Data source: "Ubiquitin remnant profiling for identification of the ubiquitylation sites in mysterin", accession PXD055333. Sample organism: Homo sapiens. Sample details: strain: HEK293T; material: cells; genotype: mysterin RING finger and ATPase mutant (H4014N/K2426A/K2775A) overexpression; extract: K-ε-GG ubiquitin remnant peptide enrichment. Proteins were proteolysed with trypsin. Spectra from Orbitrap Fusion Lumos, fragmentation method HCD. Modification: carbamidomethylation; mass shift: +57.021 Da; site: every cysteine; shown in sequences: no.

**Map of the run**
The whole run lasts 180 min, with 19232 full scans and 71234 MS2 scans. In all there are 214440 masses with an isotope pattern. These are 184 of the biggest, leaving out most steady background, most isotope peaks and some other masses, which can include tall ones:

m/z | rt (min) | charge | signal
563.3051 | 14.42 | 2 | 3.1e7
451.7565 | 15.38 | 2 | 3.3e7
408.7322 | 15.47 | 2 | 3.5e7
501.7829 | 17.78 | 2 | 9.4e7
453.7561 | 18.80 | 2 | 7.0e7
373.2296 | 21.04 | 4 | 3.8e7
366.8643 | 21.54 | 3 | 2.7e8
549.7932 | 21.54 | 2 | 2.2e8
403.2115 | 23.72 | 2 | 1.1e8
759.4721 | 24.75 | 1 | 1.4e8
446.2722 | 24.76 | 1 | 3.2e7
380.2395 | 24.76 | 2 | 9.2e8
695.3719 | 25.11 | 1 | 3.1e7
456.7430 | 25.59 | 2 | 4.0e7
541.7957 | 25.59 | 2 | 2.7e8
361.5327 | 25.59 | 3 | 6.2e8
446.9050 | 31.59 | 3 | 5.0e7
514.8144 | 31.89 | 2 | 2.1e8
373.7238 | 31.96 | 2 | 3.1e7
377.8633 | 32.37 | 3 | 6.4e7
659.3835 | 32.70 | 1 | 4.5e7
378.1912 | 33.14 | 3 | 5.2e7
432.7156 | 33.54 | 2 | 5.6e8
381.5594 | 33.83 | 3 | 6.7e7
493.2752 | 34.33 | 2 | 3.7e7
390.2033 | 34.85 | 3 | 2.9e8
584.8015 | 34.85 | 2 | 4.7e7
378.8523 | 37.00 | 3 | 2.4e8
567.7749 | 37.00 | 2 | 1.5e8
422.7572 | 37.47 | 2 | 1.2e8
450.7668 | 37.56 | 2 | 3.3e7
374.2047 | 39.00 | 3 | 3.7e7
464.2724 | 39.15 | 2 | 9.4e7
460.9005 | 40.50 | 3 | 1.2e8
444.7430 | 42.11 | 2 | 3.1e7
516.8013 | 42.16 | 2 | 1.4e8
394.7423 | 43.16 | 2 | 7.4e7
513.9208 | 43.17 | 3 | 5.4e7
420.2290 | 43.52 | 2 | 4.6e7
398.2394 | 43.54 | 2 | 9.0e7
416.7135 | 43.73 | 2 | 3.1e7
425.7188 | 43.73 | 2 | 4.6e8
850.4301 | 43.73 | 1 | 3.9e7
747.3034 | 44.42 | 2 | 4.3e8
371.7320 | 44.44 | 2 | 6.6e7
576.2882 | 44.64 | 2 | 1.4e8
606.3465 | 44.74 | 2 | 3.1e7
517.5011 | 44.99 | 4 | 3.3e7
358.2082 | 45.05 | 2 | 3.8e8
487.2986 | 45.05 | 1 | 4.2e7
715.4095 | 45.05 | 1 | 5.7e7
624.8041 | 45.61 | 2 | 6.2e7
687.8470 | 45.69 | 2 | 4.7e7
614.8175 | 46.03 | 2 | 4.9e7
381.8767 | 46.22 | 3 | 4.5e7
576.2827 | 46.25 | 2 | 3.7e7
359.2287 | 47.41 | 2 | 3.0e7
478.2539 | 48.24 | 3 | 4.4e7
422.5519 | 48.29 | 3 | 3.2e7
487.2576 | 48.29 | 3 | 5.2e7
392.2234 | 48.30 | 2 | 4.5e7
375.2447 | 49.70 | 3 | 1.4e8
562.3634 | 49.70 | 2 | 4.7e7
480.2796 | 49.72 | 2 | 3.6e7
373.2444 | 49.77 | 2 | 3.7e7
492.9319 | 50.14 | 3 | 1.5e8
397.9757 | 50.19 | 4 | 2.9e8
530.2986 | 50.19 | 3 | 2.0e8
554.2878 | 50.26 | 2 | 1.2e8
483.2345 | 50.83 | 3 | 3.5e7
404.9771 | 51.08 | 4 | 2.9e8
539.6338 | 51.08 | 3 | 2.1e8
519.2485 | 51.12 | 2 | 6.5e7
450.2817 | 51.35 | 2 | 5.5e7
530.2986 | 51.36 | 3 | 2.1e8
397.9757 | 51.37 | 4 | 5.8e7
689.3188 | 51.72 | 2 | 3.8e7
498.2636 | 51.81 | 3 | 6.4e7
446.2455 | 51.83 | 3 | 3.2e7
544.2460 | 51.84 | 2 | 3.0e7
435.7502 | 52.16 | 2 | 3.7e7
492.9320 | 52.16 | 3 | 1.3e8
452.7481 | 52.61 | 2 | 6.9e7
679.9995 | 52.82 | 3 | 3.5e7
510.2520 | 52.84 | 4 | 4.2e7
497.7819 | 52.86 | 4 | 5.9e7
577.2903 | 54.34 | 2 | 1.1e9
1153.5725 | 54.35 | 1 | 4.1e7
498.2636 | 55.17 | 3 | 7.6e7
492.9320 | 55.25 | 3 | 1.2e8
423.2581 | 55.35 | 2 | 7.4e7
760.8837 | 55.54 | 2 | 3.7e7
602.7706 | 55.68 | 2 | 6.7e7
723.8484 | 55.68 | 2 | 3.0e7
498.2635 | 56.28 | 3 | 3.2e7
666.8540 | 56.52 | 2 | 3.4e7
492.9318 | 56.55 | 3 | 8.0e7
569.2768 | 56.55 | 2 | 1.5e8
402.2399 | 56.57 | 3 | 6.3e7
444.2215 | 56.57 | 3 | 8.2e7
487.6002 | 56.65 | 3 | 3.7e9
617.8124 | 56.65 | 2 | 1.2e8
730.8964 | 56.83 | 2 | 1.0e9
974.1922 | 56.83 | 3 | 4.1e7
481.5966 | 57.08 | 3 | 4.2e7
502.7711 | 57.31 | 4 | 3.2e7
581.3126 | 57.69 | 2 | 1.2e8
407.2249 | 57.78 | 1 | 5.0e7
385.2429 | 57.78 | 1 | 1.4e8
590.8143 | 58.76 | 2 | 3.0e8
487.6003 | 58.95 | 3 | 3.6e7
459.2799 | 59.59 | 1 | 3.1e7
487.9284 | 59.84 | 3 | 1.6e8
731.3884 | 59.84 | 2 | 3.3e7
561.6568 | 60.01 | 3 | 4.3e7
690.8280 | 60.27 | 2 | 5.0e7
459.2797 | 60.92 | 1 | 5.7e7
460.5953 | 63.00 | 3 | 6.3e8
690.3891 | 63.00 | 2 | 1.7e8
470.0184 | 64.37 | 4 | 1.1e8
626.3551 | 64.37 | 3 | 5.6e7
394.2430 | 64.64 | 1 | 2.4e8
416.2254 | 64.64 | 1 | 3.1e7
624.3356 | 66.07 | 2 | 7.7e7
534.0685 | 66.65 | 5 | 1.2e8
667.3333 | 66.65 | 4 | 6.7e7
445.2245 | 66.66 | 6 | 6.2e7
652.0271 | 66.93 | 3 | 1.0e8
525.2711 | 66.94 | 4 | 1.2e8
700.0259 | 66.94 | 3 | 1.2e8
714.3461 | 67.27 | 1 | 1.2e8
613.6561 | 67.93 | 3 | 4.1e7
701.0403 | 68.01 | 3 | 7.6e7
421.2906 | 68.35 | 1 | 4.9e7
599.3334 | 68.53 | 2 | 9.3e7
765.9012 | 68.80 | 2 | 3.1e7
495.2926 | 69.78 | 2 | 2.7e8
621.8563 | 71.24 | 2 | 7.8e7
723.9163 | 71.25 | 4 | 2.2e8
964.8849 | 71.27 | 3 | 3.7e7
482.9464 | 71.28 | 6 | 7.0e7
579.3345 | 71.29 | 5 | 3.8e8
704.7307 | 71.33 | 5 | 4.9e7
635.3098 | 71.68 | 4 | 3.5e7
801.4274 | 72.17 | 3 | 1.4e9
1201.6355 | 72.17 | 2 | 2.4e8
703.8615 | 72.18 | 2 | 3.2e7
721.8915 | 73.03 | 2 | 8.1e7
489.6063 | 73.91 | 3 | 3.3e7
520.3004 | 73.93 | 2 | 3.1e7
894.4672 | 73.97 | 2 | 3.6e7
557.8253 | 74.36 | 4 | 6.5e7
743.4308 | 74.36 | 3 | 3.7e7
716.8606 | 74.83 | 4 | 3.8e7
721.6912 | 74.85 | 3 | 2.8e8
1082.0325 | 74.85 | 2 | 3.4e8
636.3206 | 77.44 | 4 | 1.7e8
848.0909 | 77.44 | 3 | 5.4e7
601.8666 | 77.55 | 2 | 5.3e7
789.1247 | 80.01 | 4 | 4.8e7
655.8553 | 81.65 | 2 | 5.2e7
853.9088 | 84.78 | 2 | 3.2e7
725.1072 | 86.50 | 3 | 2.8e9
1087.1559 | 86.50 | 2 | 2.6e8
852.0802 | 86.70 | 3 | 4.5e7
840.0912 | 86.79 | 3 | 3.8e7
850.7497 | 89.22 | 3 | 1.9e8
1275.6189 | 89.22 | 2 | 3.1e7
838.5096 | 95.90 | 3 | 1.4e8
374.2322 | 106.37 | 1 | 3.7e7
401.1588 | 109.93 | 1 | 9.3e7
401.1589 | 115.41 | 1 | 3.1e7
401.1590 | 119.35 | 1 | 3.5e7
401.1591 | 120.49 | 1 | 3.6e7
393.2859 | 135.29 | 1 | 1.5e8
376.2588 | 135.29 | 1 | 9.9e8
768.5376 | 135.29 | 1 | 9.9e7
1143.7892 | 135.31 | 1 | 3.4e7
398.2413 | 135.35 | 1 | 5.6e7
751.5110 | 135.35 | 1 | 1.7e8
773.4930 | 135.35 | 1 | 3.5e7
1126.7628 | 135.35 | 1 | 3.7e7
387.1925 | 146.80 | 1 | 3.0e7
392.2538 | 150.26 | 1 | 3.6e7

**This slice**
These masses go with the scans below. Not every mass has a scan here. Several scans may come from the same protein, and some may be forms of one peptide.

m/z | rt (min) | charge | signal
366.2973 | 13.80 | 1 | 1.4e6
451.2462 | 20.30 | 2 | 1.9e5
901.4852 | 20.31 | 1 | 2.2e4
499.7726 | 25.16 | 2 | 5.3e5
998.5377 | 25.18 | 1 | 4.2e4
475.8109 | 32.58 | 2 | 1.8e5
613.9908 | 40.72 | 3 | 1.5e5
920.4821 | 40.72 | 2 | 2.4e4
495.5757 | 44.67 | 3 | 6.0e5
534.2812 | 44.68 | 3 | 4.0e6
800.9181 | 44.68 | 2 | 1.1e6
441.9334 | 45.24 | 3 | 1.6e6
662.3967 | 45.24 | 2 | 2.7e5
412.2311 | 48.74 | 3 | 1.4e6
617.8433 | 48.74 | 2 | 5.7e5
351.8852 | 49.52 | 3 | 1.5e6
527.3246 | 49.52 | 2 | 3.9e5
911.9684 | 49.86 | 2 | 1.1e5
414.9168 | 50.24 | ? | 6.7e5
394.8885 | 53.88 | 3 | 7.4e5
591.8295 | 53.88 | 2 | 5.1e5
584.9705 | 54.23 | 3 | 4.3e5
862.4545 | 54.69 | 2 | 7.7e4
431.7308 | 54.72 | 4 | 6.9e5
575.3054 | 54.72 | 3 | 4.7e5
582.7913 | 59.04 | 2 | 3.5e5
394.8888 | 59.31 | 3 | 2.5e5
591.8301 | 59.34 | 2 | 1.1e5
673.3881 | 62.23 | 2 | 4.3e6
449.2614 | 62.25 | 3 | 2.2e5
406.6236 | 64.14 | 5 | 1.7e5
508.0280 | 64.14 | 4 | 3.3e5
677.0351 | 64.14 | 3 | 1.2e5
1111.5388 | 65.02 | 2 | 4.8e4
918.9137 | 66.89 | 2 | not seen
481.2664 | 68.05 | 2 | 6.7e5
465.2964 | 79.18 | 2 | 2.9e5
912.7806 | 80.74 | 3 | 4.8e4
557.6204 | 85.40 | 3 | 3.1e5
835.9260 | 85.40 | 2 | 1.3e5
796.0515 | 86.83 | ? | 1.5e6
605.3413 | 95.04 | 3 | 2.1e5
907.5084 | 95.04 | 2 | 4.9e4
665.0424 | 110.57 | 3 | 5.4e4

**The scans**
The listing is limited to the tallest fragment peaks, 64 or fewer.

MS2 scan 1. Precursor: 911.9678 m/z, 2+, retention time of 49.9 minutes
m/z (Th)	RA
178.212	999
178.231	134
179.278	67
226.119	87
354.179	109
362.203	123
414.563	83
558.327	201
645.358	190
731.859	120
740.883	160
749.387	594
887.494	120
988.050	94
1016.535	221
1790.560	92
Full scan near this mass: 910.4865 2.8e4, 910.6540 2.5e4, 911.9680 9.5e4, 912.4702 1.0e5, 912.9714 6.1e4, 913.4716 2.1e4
Assignment: [Gln->pyro-Glu]-QITPQQQEK[GG]SPVNTK
Probability: 90%
Protein: DNA-dependent protein kinase catalytic subunit (PRKDC, P78527)
Labelled peaks:
mz,ion
226.119,PQ internal
354.179,PQQ internal
362.203,y3
558.327,y5
645.358,y6
749.387,y12++
887.494,y7
1016.535,y8

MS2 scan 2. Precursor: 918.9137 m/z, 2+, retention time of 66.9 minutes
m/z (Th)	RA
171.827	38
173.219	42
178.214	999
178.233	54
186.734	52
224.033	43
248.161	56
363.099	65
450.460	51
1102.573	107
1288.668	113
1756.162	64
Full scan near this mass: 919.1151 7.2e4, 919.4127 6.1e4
Assignment: CDSWWAK[GG]DSPLETK
Probability: 90%
Protein: DNA-dependent protein kinase catalytic subunit (PRKDC, P78527)
Labelled peaks:
mz,ion
248.161,y2
363.099,b3
1102.573,y9
1288.668,y10

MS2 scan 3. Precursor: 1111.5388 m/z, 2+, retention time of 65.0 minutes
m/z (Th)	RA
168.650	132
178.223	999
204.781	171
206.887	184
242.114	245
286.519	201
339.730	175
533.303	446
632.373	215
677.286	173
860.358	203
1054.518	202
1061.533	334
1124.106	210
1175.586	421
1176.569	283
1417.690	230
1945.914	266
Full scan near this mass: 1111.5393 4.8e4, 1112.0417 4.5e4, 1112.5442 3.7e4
Assignment: TSALSDETK[GG]NNWEVSALSR
Probability: 90%
Protein: DNA-dependent protein kinase catalytic subunit (PRKDC, P78527)
Labelled peaks:
mz,ion
242.114,b3-H2O
533.303,y5
632.373,y6
1061.533,y9
1175.586,y10
1417.690,y11
1945.914,y16-NH3

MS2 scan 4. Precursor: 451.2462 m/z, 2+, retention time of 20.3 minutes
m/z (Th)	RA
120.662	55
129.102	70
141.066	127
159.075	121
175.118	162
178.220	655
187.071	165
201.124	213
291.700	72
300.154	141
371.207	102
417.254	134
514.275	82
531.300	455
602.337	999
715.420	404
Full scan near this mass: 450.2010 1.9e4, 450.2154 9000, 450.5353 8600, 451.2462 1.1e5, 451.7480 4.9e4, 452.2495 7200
Assignment: ADLANK[GG]R
Probability: 99%
Protein: Ras-related protein Rab-5A (RAB5A, P20339) (or a close relative)
Labelled peaks:
mz,ion
159.075,a2
175.118,y1
187.071,b2
300.154,b3
417.254,y2
514.275,y3-NH3
531.300,y3
602.337,y4
715.420,y5

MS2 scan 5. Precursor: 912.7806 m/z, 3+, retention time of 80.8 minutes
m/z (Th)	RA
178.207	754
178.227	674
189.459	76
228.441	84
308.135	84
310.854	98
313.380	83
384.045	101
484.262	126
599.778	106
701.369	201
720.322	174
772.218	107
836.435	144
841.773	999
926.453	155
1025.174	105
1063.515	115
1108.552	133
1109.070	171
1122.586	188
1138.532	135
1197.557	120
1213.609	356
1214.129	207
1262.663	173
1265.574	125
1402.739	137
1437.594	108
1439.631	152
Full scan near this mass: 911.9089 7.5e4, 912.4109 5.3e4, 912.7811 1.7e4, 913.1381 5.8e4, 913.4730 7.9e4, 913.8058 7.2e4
Assignment: no peptide assigned

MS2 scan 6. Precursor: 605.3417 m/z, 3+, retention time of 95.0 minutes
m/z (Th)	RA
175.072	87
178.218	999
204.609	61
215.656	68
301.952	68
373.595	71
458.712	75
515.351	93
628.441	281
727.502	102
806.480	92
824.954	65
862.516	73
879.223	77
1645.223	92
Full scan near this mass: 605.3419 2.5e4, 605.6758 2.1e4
Assignment: DSPLETK[GG]MAVLALLAK
Probability: 90%
Protein: DNA-dependent protein kinase catalytic subunit (PRKDC, P78527)
Labelled peaks:
mz,ion
175.072,a2
515.351,y5
628.441,y6
727.502,y7
806.480,y14++

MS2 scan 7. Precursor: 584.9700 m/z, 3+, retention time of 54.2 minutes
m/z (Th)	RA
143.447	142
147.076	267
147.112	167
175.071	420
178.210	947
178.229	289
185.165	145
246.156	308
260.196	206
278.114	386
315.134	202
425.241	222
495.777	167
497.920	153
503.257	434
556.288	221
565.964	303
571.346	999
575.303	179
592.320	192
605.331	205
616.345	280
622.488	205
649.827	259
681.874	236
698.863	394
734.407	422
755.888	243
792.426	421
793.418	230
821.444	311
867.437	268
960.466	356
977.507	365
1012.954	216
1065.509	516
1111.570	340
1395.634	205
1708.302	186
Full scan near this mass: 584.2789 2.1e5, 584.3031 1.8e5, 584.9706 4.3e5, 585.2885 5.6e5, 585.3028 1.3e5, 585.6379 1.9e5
Assignment: K[GG]NVWMINHLQEAR
Probability: 99%
Protein: Palmitoyltransferase ZDHHC17 (ZDHHC17, Q8IUH5)
Labelled peaks:
mz,ion
246.156,y2
503.257,y4
556.288,y9++
616.345,y5
698.863,y11++
755.888,y12++
867.437,y7
1111.570,y9

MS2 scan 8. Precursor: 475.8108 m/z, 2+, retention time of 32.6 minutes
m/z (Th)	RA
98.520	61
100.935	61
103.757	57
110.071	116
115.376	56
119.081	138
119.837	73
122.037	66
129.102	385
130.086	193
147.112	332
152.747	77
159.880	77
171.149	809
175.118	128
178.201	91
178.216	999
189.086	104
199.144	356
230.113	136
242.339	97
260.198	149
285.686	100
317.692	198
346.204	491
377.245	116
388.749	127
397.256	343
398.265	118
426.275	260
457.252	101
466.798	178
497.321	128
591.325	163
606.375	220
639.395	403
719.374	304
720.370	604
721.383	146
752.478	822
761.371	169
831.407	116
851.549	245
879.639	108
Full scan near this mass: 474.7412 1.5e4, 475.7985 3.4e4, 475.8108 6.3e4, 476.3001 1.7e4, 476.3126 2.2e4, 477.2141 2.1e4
Assignment: VVLK[GG]HLK
Probability: 99%
Protein: DNA-dependent protein kinase catalytic subunit (PRKDC, P78527)
Labelled peaks:
mz,ion
110.071,Imm-H
129.102,y1-H2O
130.086,y1-NH3
147.112,y1
171.149,a2
199.144,b2
260.198,y2
397.256,y3
426.275,y6++
466.798,p-H2O++
606.375,LK[GG]HL internal
639.395,y4
752.478,y5
851.549,y6

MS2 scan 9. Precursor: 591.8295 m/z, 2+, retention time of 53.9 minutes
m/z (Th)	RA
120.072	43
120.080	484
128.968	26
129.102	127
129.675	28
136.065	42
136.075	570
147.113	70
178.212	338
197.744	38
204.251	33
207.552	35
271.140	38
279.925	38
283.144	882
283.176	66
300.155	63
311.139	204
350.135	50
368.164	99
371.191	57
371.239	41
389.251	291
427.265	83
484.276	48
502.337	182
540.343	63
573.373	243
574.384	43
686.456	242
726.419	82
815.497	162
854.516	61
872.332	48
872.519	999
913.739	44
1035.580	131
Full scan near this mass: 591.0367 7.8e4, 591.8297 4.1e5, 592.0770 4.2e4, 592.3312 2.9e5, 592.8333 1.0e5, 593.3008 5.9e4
Assignment: FYGELALK[GG]K
Probability: 99%
Protein: DNA-dependent protein kinase catalytic subunit (PRKDC, P78527)
Labelled peaks:
mz,ion
120.080,Imm-F
129.102,y1-H2O
136.075,Imm-Y
147.113,y1
283.144,a2
300.155,GEL internal
311.139,b2
350.135,YGE internal
368.164,b3
371.191,GELA internal
371.239,y2-H2O
389.251,y2
427.265,ALK[GG] internal
502.337,y3
573.373,y4
686.456,y5
815.497,y6
854.516,y7-H2O
872.519,y7
1035.580,y8

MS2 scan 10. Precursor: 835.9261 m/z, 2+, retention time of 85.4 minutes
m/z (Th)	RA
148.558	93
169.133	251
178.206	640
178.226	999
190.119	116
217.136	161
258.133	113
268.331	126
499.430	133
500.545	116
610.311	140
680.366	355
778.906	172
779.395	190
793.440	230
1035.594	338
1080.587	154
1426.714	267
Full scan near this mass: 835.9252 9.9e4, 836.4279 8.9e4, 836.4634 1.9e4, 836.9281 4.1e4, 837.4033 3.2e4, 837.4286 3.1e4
Assignment: LMDEFK[GG]IGELFSK
Probability: 90%
Protein: DNA-dependent protein kinase catalytic subunit (PRKDC, P78527)
Labelled peaks:
mz,ion
217.136,a2
680.366,y6
779.395,y12++
793.440,y7
1035.594,y8
1426.714,y11

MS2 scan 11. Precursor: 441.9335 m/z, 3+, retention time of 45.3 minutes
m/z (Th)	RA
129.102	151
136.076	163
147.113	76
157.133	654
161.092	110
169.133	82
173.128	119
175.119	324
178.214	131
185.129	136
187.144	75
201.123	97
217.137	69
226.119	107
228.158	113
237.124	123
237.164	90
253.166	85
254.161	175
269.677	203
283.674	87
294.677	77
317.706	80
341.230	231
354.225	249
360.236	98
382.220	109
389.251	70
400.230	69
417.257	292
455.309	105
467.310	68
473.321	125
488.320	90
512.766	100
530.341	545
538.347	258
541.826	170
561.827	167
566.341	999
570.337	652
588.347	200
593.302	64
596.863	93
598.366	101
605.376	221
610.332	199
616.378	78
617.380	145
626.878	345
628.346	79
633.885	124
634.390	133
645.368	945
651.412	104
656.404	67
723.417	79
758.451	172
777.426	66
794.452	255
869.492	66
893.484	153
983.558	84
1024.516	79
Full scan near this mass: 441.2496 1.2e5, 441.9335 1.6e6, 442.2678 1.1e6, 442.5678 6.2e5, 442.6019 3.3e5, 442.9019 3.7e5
Assignment: AIRPQIDLK[GG]R
Probability: 99%
Protein: DNA-dependent protein kinase catalytic subunit (PRKDC, P78527)
Labelled peaks:
mz,ion
157.133,a2
175.119,y1
185.129,b2
226.119,PQ internal
254.161,RP internal
283.674,b5++
341.230,b3
382.220,RPQ internal
400.230,y2-NH3
417.257,y2
530.341,y3
538.347,a5
561.827,y8-NH3++
566.341,b5
570.337,y8++
626.878,y9++
628.346,y4-NH3
645.368,y4
758.451,y5
777.426,b7-NH3
794.452,b7
869.492,y6-NH3
983.558,y7

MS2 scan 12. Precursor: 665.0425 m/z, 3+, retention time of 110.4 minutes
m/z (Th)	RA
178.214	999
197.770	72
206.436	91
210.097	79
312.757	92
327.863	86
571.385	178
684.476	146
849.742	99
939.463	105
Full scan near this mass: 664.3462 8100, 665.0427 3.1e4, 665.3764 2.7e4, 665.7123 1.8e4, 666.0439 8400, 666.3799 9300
Assignment: YK[GG]EVYAAAAEVLGLILR
Probability: 60%
Competing matches: another sequence or form (confidence 40%)
Protein: DNA-dependent protein kinase catalytic subunit (PRKDC, P78527), if the peptide is right
Labelled peaks:
mz,ion
571.385,y5
684.476,y6
939.463,b7

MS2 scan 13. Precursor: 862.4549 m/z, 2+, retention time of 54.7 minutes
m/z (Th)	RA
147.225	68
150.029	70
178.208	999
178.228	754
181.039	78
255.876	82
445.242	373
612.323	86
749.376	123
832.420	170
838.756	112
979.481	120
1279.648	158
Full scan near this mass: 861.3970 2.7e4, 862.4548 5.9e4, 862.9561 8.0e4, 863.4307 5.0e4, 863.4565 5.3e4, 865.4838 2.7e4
Assignment: LIFEK[GG]FSGKDPNSK
Probability: 90%
Protein: DNA-dependent protein kinase catalytic subunit (PRKDC, P78527)
Labelled peaks:
mz,ion
445.242,y4
749.376,y12++
832.420,y8
979.481,y9
1279.648,b10

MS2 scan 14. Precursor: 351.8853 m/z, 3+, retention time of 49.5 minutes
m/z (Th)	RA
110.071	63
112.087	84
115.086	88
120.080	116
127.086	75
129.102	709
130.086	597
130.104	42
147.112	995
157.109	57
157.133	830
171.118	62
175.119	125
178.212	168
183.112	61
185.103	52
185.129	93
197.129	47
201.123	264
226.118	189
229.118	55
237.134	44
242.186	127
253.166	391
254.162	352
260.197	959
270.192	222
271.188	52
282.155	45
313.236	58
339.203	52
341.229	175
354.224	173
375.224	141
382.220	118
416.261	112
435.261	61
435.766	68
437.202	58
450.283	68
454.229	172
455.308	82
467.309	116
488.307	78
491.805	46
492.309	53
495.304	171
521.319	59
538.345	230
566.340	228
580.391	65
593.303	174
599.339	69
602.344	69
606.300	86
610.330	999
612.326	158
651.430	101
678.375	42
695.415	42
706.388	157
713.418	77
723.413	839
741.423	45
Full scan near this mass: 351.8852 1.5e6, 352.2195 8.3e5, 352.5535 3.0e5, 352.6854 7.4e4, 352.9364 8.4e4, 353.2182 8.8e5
Compared with scan 11, the neutral mass is about 270.14 Da lighter. The peaks in common include scan 11's b2, b3 and b5. Shifted by that mass: scan 11's y2 to 147.112 (y1 here), y3 to 260.197 (y2 here), y4 to 375.224 (y3 here), y5 to 488.307 (y4 here), y7 to 713.418 (y6 here).
Assignment: AIRPQIDLK
Probability: 99%
Protein: DNA-dependent protein kinase catalytic subunit (PRKDC, P78527)
Labelled peaks:
mz,ion
112.087,Imm-R-NH3
129.102,y1-H2O
130.086,y1-NH3
130.104,y1-H2O M+1
147.112,y1
157.133,a2
171.118,b3++
185.129,b2
242.186,y2-H2O
260.197,y2
313.236,a3
339.203,PQI internal
341.229,b3
375.224,y3
382.220,RPQ internal
435.261,y7++
435.766,y7++ M+1
454.229,PQID internal
488.307,y4
491.805,y8++
492.309,y8++ M+1
495.304,IRPQ internal
538.345,a5
566.340,b5
599.339,y5-NH3
713.418,y6

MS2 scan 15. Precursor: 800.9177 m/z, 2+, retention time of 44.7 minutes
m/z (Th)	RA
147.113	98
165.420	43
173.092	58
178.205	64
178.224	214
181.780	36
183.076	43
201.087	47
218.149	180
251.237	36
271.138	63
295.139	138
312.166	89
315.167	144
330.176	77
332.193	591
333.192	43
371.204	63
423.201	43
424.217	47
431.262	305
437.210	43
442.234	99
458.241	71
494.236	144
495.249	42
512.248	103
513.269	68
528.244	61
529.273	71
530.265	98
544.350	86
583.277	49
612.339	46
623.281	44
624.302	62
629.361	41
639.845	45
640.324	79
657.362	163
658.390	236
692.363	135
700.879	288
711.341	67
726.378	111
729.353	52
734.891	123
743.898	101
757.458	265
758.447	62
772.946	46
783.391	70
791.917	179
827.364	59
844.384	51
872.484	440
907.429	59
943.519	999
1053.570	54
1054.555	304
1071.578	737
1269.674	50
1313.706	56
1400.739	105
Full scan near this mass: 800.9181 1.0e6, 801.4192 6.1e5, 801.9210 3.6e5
Assignment: EASK[GG]QADVNLVNAK
Probability: 99%
Protein: D-3-phosphoglycerate dehydrogenase (PHGDH, O43175)
Labelled peaks:
mz,ion
147.113,y1
173.092,a2
183.076,b2-H2O
201.087,b2
218.149,y2
312.166,SK[GG]-H2O internal
315.167,y3-NH3
330.176,SK[GG] internal
332.193,y3
371.204,K[GG]Q internal
431.262,y4
512.248,b4-H2O
529.273,ASK[GG]Q internal
544.350,y5
657.362,y11++
658.390,y6
692.363,y12-NH3++
700.879,y12++
711.341,b6-H2O
729.353,b6
757.458,y7
791.917,p-H2O++
844.384,b7
872.484,y8
943.519,y9
1053.570,y10-H2O
1054.555,y10-NH3
1071.578,y10
1313.706,y11
1400.739,y12

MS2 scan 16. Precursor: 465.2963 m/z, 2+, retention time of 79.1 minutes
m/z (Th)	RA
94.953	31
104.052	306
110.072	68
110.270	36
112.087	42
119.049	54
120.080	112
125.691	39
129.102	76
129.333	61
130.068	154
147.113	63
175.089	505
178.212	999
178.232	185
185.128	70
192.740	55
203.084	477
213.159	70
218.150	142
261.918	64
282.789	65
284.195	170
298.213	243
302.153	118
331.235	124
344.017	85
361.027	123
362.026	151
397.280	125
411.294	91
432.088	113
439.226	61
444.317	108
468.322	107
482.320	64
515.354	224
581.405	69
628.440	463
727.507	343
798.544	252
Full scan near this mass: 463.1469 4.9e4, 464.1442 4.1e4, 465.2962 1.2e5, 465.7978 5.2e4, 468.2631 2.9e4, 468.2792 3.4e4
Against scan 6, the neutral mass is about 884.43 Da lighter. Shared peaks include that scan's y5, y6 and y7.
Assignment: MAVLALLAK
Probability: 99%
Protein: DNA-dependent protein kinase catalytic subunit (PRKDC, P78527)
Labelled peaks:
mz,ion
104.052,Imm-M
129.102,y1-H2O
147.113,y1
175.089,a2
185.128,LA internal
203.084,b2
213.159,VL internal
218.150,y2
284.195,AVL internal
298.213,LAL internal
302.153,b3
331.235,y3
397.280,VLAL internal
411.294,LALL internal
444.317,y4
515.354,y5
628.440,y6
727.507,y7
798.544,y8

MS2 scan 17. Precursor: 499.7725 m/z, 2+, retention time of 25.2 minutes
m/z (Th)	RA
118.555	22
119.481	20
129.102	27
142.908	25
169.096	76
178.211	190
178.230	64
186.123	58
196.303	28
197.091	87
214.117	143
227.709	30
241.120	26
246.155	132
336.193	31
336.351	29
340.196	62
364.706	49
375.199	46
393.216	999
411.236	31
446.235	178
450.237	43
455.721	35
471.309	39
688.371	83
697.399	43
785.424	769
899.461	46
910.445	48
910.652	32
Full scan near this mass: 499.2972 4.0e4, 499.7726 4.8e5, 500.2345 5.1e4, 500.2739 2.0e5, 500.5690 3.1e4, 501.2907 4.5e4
Assignment: VNPK[GG]AEAR
Probability: 99%
Protein: Ketosamine-3-kinase (FN3KRP, Q9HA64)
Labelled peaks:
mz,ion
186.123,a2
197.091,b2-NH3
214.117,b2
246.155,y2
340.196,PK[GG] internal
375.199,y3
393.216,y6++
411.236,PK[GG]A internal
446.235,y4
450.237,y7++
688.371,y5
785.424,y6
899.461,y7

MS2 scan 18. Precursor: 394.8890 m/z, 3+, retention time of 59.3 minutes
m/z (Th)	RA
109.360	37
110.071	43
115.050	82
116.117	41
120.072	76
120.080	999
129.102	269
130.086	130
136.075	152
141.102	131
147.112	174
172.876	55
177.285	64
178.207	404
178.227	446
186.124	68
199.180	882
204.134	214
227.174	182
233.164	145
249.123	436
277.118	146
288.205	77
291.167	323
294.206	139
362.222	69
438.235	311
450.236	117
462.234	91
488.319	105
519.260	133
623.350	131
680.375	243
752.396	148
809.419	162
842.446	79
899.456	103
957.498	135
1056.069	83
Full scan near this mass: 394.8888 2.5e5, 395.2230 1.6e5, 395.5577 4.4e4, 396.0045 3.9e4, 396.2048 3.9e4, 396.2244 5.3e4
Assignment: LIFEK[GG]FSGK
Probability: 99%
Protein: DNA-dependent protein kinase catalytic subunit (PRKDC, P78527)
Labelled peaks:
mz,ion
120.080,Imm-F
129.102,y1-H2O
130.086,y1-NH3
147.112,y1
186.124,y2-H2O
199.180,a2
204.134,y2
227.174,b2
249.123,FE-CO internal
277.118,FE internal
291.167,y3
438.235,y4
519.260,FEK[GG] internal
680.375,y5
809.419,y6

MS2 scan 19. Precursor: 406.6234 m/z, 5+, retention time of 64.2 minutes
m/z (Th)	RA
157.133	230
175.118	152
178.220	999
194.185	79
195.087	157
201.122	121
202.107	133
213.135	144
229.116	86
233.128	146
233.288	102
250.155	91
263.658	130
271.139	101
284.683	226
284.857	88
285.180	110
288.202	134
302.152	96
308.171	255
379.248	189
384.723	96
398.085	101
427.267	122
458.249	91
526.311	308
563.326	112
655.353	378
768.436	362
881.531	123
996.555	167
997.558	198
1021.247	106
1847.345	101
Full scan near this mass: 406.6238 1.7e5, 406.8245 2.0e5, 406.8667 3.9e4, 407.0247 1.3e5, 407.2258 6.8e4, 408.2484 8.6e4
Assignment: ALK[GG]MSPYKDILETHLR
Probability: 90%
Competing matches: ALKMSPYK[GG]DILETHLR (confidence 10%)
Too few site-determining ions to place the modification firmly.
Protein: DNA-dependent protein kinase catalytic subunit (PRKDC, P78527)
Labelled peaks for the first candidate:
mz,ion
157.133,a2
175.118,y1
201.122,DI-CO internal
213.135,y3++
229.116,DI internal
263.658,y4++
288.202,y2
384.723,y6++
427.267,b3
526.311,y4
655.353,y5
768.436,y6
881.531,y7
996.555,y8
997.558,y8 M+1

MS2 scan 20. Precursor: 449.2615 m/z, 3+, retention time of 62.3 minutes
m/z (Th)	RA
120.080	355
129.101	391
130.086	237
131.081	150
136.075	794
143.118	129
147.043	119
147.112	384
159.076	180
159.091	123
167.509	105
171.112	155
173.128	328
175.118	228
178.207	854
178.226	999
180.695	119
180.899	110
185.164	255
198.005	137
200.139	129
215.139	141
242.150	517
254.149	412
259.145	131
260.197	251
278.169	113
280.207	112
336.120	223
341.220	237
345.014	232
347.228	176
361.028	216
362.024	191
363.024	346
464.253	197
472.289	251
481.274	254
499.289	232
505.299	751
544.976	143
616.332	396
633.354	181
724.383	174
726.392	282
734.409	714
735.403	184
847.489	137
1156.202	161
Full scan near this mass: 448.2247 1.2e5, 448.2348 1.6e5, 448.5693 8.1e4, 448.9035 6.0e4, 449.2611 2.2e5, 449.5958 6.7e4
Assignment: GTIQVITQGTSLK
Probability: 99%
Protein: D-3-phosphoglycerate dehydrogenase (PHGDH, O43175)
Labelled peaks:
mz,ion
129.101,y1-H2O
130.086,y1-NH3
131.081,a2
147.112,y1
159.076,b2
254.149,b3-H2O
260.197,y2
341.220,IQV internal
347.228,y3
481.274,b5-H2O
499.289,b5
505.299,y5
616.332,y6-NH3
633.354,y6
734.409,y7
847.489,y8

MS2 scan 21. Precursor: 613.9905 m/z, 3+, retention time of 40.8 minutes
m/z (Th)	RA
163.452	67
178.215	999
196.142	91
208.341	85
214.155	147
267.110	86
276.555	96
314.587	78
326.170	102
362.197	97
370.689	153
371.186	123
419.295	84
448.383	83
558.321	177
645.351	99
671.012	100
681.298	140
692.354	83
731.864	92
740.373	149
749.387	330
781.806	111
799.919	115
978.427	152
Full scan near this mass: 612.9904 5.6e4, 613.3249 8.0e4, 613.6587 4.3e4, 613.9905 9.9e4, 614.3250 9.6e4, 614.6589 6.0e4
Compared with scan 1, this peptide measures about 17.03 Da heavier. Recurring here: scan 1's y3, y5, y6 and y12++.
Assignment: QITPQQQEK[GG]SPVNTK
Probability: 90%
Protein: DNA-dependent protein kinase catalytic subunit (PRKDC, P78527)
Labelled peaks:
mz,ion
214.155,a2
326.170,b3-NH3
362.197,y3
558.321,y5
645.351,y6
692.354,y11-NH3++
740.373,y12-H2O++
749.387,y12++
799.919,y13++

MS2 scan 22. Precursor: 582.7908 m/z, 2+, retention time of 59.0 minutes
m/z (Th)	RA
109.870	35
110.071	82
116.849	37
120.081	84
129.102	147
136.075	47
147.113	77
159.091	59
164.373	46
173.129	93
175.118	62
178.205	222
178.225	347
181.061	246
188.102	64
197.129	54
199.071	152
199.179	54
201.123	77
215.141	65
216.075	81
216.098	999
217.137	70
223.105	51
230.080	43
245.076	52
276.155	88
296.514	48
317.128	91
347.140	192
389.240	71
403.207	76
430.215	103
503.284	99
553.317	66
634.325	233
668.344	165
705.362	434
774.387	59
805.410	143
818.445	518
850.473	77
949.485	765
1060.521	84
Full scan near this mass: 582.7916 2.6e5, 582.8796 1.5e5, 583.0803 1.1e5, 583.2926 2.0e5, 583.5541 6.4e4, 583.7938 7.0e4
Assignment: SQMLAMNIEK
Probability: 99%
Protein: Eukaryotic translation initiation factor 3 subunit E (EIF3E, P60228)
Labelled peaks:
mz,ion
129.102,y1-H2O
147.113,y1
188.102,a2
199.071,b2-NH3
216.098,b2
276.155,y2
317.128,AMN internal
347.140,b3
389.240,y3
430.215,LAMN internal
503.284,y4
634.325,y5
705.362,y6
818.445,y7
949.485,y8
1060.521,y9-NH3

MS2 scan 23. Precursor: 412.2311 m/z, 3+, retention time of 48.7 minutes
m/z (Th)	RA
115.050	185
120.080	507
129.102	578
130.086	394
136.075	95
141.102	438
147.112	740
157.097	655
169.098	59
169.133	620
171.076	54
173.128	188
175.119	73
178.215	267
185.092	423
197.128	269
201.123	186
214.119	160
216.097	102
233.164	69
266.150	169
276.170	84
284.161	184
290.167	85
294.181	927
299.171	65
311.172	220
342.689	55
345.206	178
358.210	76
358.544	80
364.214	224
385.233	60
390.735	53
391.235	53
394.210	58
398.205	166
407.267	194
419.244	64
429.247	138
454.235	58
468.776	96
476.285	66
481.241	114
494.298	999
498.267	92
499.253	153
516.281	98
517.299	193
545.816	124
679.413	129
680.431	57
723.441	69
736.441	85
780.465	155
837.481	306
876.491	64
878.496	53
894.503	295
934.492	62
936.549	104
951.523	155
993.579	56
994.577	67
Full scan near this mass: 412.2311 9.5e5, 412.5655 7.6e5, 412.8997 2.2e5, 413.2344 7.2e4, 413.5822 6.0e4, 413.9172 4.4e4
Assignment: SPVNTK[GG]SLFK
Probability: 99%
Protein: DNA-dependent protein kinase catalytic subunit (PRKDC, P78527)
Labelled peaks:
mz,ion
120.080,Imm-F
129.102,y1-H2O
130.086,y1-NH3
147.112,y1
157.097,a2
169.133,PV-CO internal
173.128,SL-CO internal
185.092,b2
197.128,PV internal
201.123,SL internal
214.119,VN internal
216.097,NT internal
266.150,b3-H2O
276.170,y2-H2O
284.161,b3
294.181,y2
311.172,PVN internal
398.205,b4
407.267,y3
419.244,y6++
476.285,y4-H2O
481.241,b5-H2O
494.298,y4
499.253,b5
736.441,y5
837.481,y6
934.492,y7-NH3
951.523,y7

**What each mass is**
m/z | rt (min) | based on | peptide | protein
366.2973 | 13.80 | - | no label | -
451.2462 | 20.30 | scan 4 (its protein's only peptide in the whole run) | ADLANK[GG]R | RAB5A (or a close relative) (rests on one peptide)
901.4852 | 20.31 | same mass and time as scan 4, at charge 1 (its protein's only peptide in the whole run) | ADLANK[GG]R | RAB5A (or a close relative) (rests on one peptide)
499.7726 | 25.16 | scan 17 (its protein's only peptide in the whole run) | VNPK[GG]AEAR | FN3KRP (rests on one peptide)
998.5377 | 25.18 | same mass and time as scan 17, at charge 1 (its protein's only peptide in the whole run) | VNPK[GG]AEAR | FN3KRP (rests on one peptide)
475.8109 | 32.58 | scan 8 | VVLK[GG]HLK | PRKDC
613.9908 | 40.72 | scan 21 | QITPQQQEK[GG]SPVNTK | PRKDC
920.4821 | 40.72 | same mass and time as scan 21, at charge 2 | QITPQQQEK[GG]SPVNTK | PRKDC
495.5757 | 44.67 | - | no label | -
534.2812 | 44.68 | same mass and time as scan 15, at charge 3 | EASK[GG]QADVNLVNAK | PHGDH
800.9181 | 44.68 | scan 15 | EASK[GG]QADVNLVNAK | PHGDH
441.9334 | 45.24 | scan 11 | AIRPQIDLK[GG]R | PRKDC
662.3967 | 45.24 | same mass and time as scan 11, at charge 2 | AIRPQIDLK[GG]R | PRKDC
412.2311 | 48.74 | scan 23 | SPVNTK[GG]SLFK | PRKDC
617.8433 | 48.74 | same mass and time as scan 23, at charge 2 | SPVNTK[GG]SLFK | PRKDC
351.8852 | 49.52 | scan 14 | AIRPQIDLK | PRKDC
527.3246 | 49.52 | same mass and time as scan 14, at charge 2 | AIRPQIDLK | PRKDC
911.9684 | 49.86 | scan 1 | [Gln->pyro-Glu]-QITPQQQEK[GG]SPVNTK | PRKDC
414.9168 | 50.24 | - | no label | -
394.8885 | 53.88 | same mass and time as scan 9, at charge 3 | FYGELALK[GG]K | PRKDC
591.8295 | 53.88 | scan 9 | FYGELALK[GG]K | PRKDC
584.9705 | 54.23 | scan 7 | K[GG]NVWMINHLQEAR | ZDHHC17
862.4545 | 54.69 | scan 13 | LIFEK[GG]FSGKDPNSK | PRKDC
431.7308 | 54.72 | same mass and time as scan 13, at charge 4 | LIFEK[GG]FSGKDPNSK | PRKDC
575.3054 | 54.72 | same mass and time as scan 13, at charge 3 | LIFEK[GG]FSGKDPNSK | PRKDC
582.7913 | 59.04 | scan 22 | SQMLAMNIEK | EIF3E
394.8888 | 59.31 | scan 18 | LIFEK[GG]FSGK | PRKDC
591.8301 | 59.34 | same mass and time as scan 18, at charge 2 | LIFEK[GG]FSGK | PRKDC
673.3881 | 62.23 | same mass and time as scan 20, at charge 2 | GTIQVITQGTSLK | PHGDH
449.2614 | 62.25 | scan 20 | GTIQVITQGTSLK | PHGDH
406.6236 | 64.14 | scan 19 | ALK[GG]MSPYKDILETHLR (site uncertain) | PRKDC
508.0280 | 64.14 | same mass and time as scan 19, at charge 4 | ALK[GG]MSPYKDILETHLR (site uncertain) | PRKDC
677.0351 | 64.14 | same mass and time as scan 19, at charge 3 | ALK[GG]MSPYKDILETHLR (site uncertain) | PRKDC
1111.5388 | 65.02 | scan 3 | TSALSDETK[GG]NNWEVSALSR | PRKDC
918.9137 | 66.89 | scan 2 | CDSWWAK[GG]DSPLETK | PRKDC
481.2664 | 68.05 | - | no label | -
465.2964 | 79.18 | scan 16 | MAVLALLAK | PRKDC
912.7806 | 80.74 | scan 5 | no label | -
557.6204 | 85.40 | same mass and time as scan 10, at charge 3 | LMDEFK[GG]IGELFSK | PRKDC
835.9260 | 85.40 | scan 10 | LMDEFK[GG]IGELFSK | PRKDC
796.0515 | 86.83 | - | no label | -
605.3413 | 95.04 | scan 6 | DSPLETK[GG]MAVLALLAK | PRKDC
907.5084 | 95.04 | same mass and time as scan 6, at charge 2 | DSPLETK[GG]MAVLALLAK | PRKDC
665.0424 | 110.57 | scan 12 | YK[GG]EVYAAAAEVLGLILR (uncertain) | PRKDC, if the peptide is right

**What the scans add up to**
- Scans 1, 2, 3, 6, 8, 9, 10, 11, 13, 14, 16, 18, 19, 21 and 23: 14 peptides of DNA-dependent protein kinase catalytic subunit (PRKDC, P78527). These scans cover residues 143-164, 255-264, 802-820, 829-835, 1043-1061, 1405-1420, 1629-1651 and 2255-2268 of its 4128 residues. Scan 12 may belong here too.
- Scans 15 and 20: 2 peptides of D-3-phosphoglycerate dehydrogenase (PHGDH, O43175). These scans cover residues 352-364 and 381-394 of its 533 residues.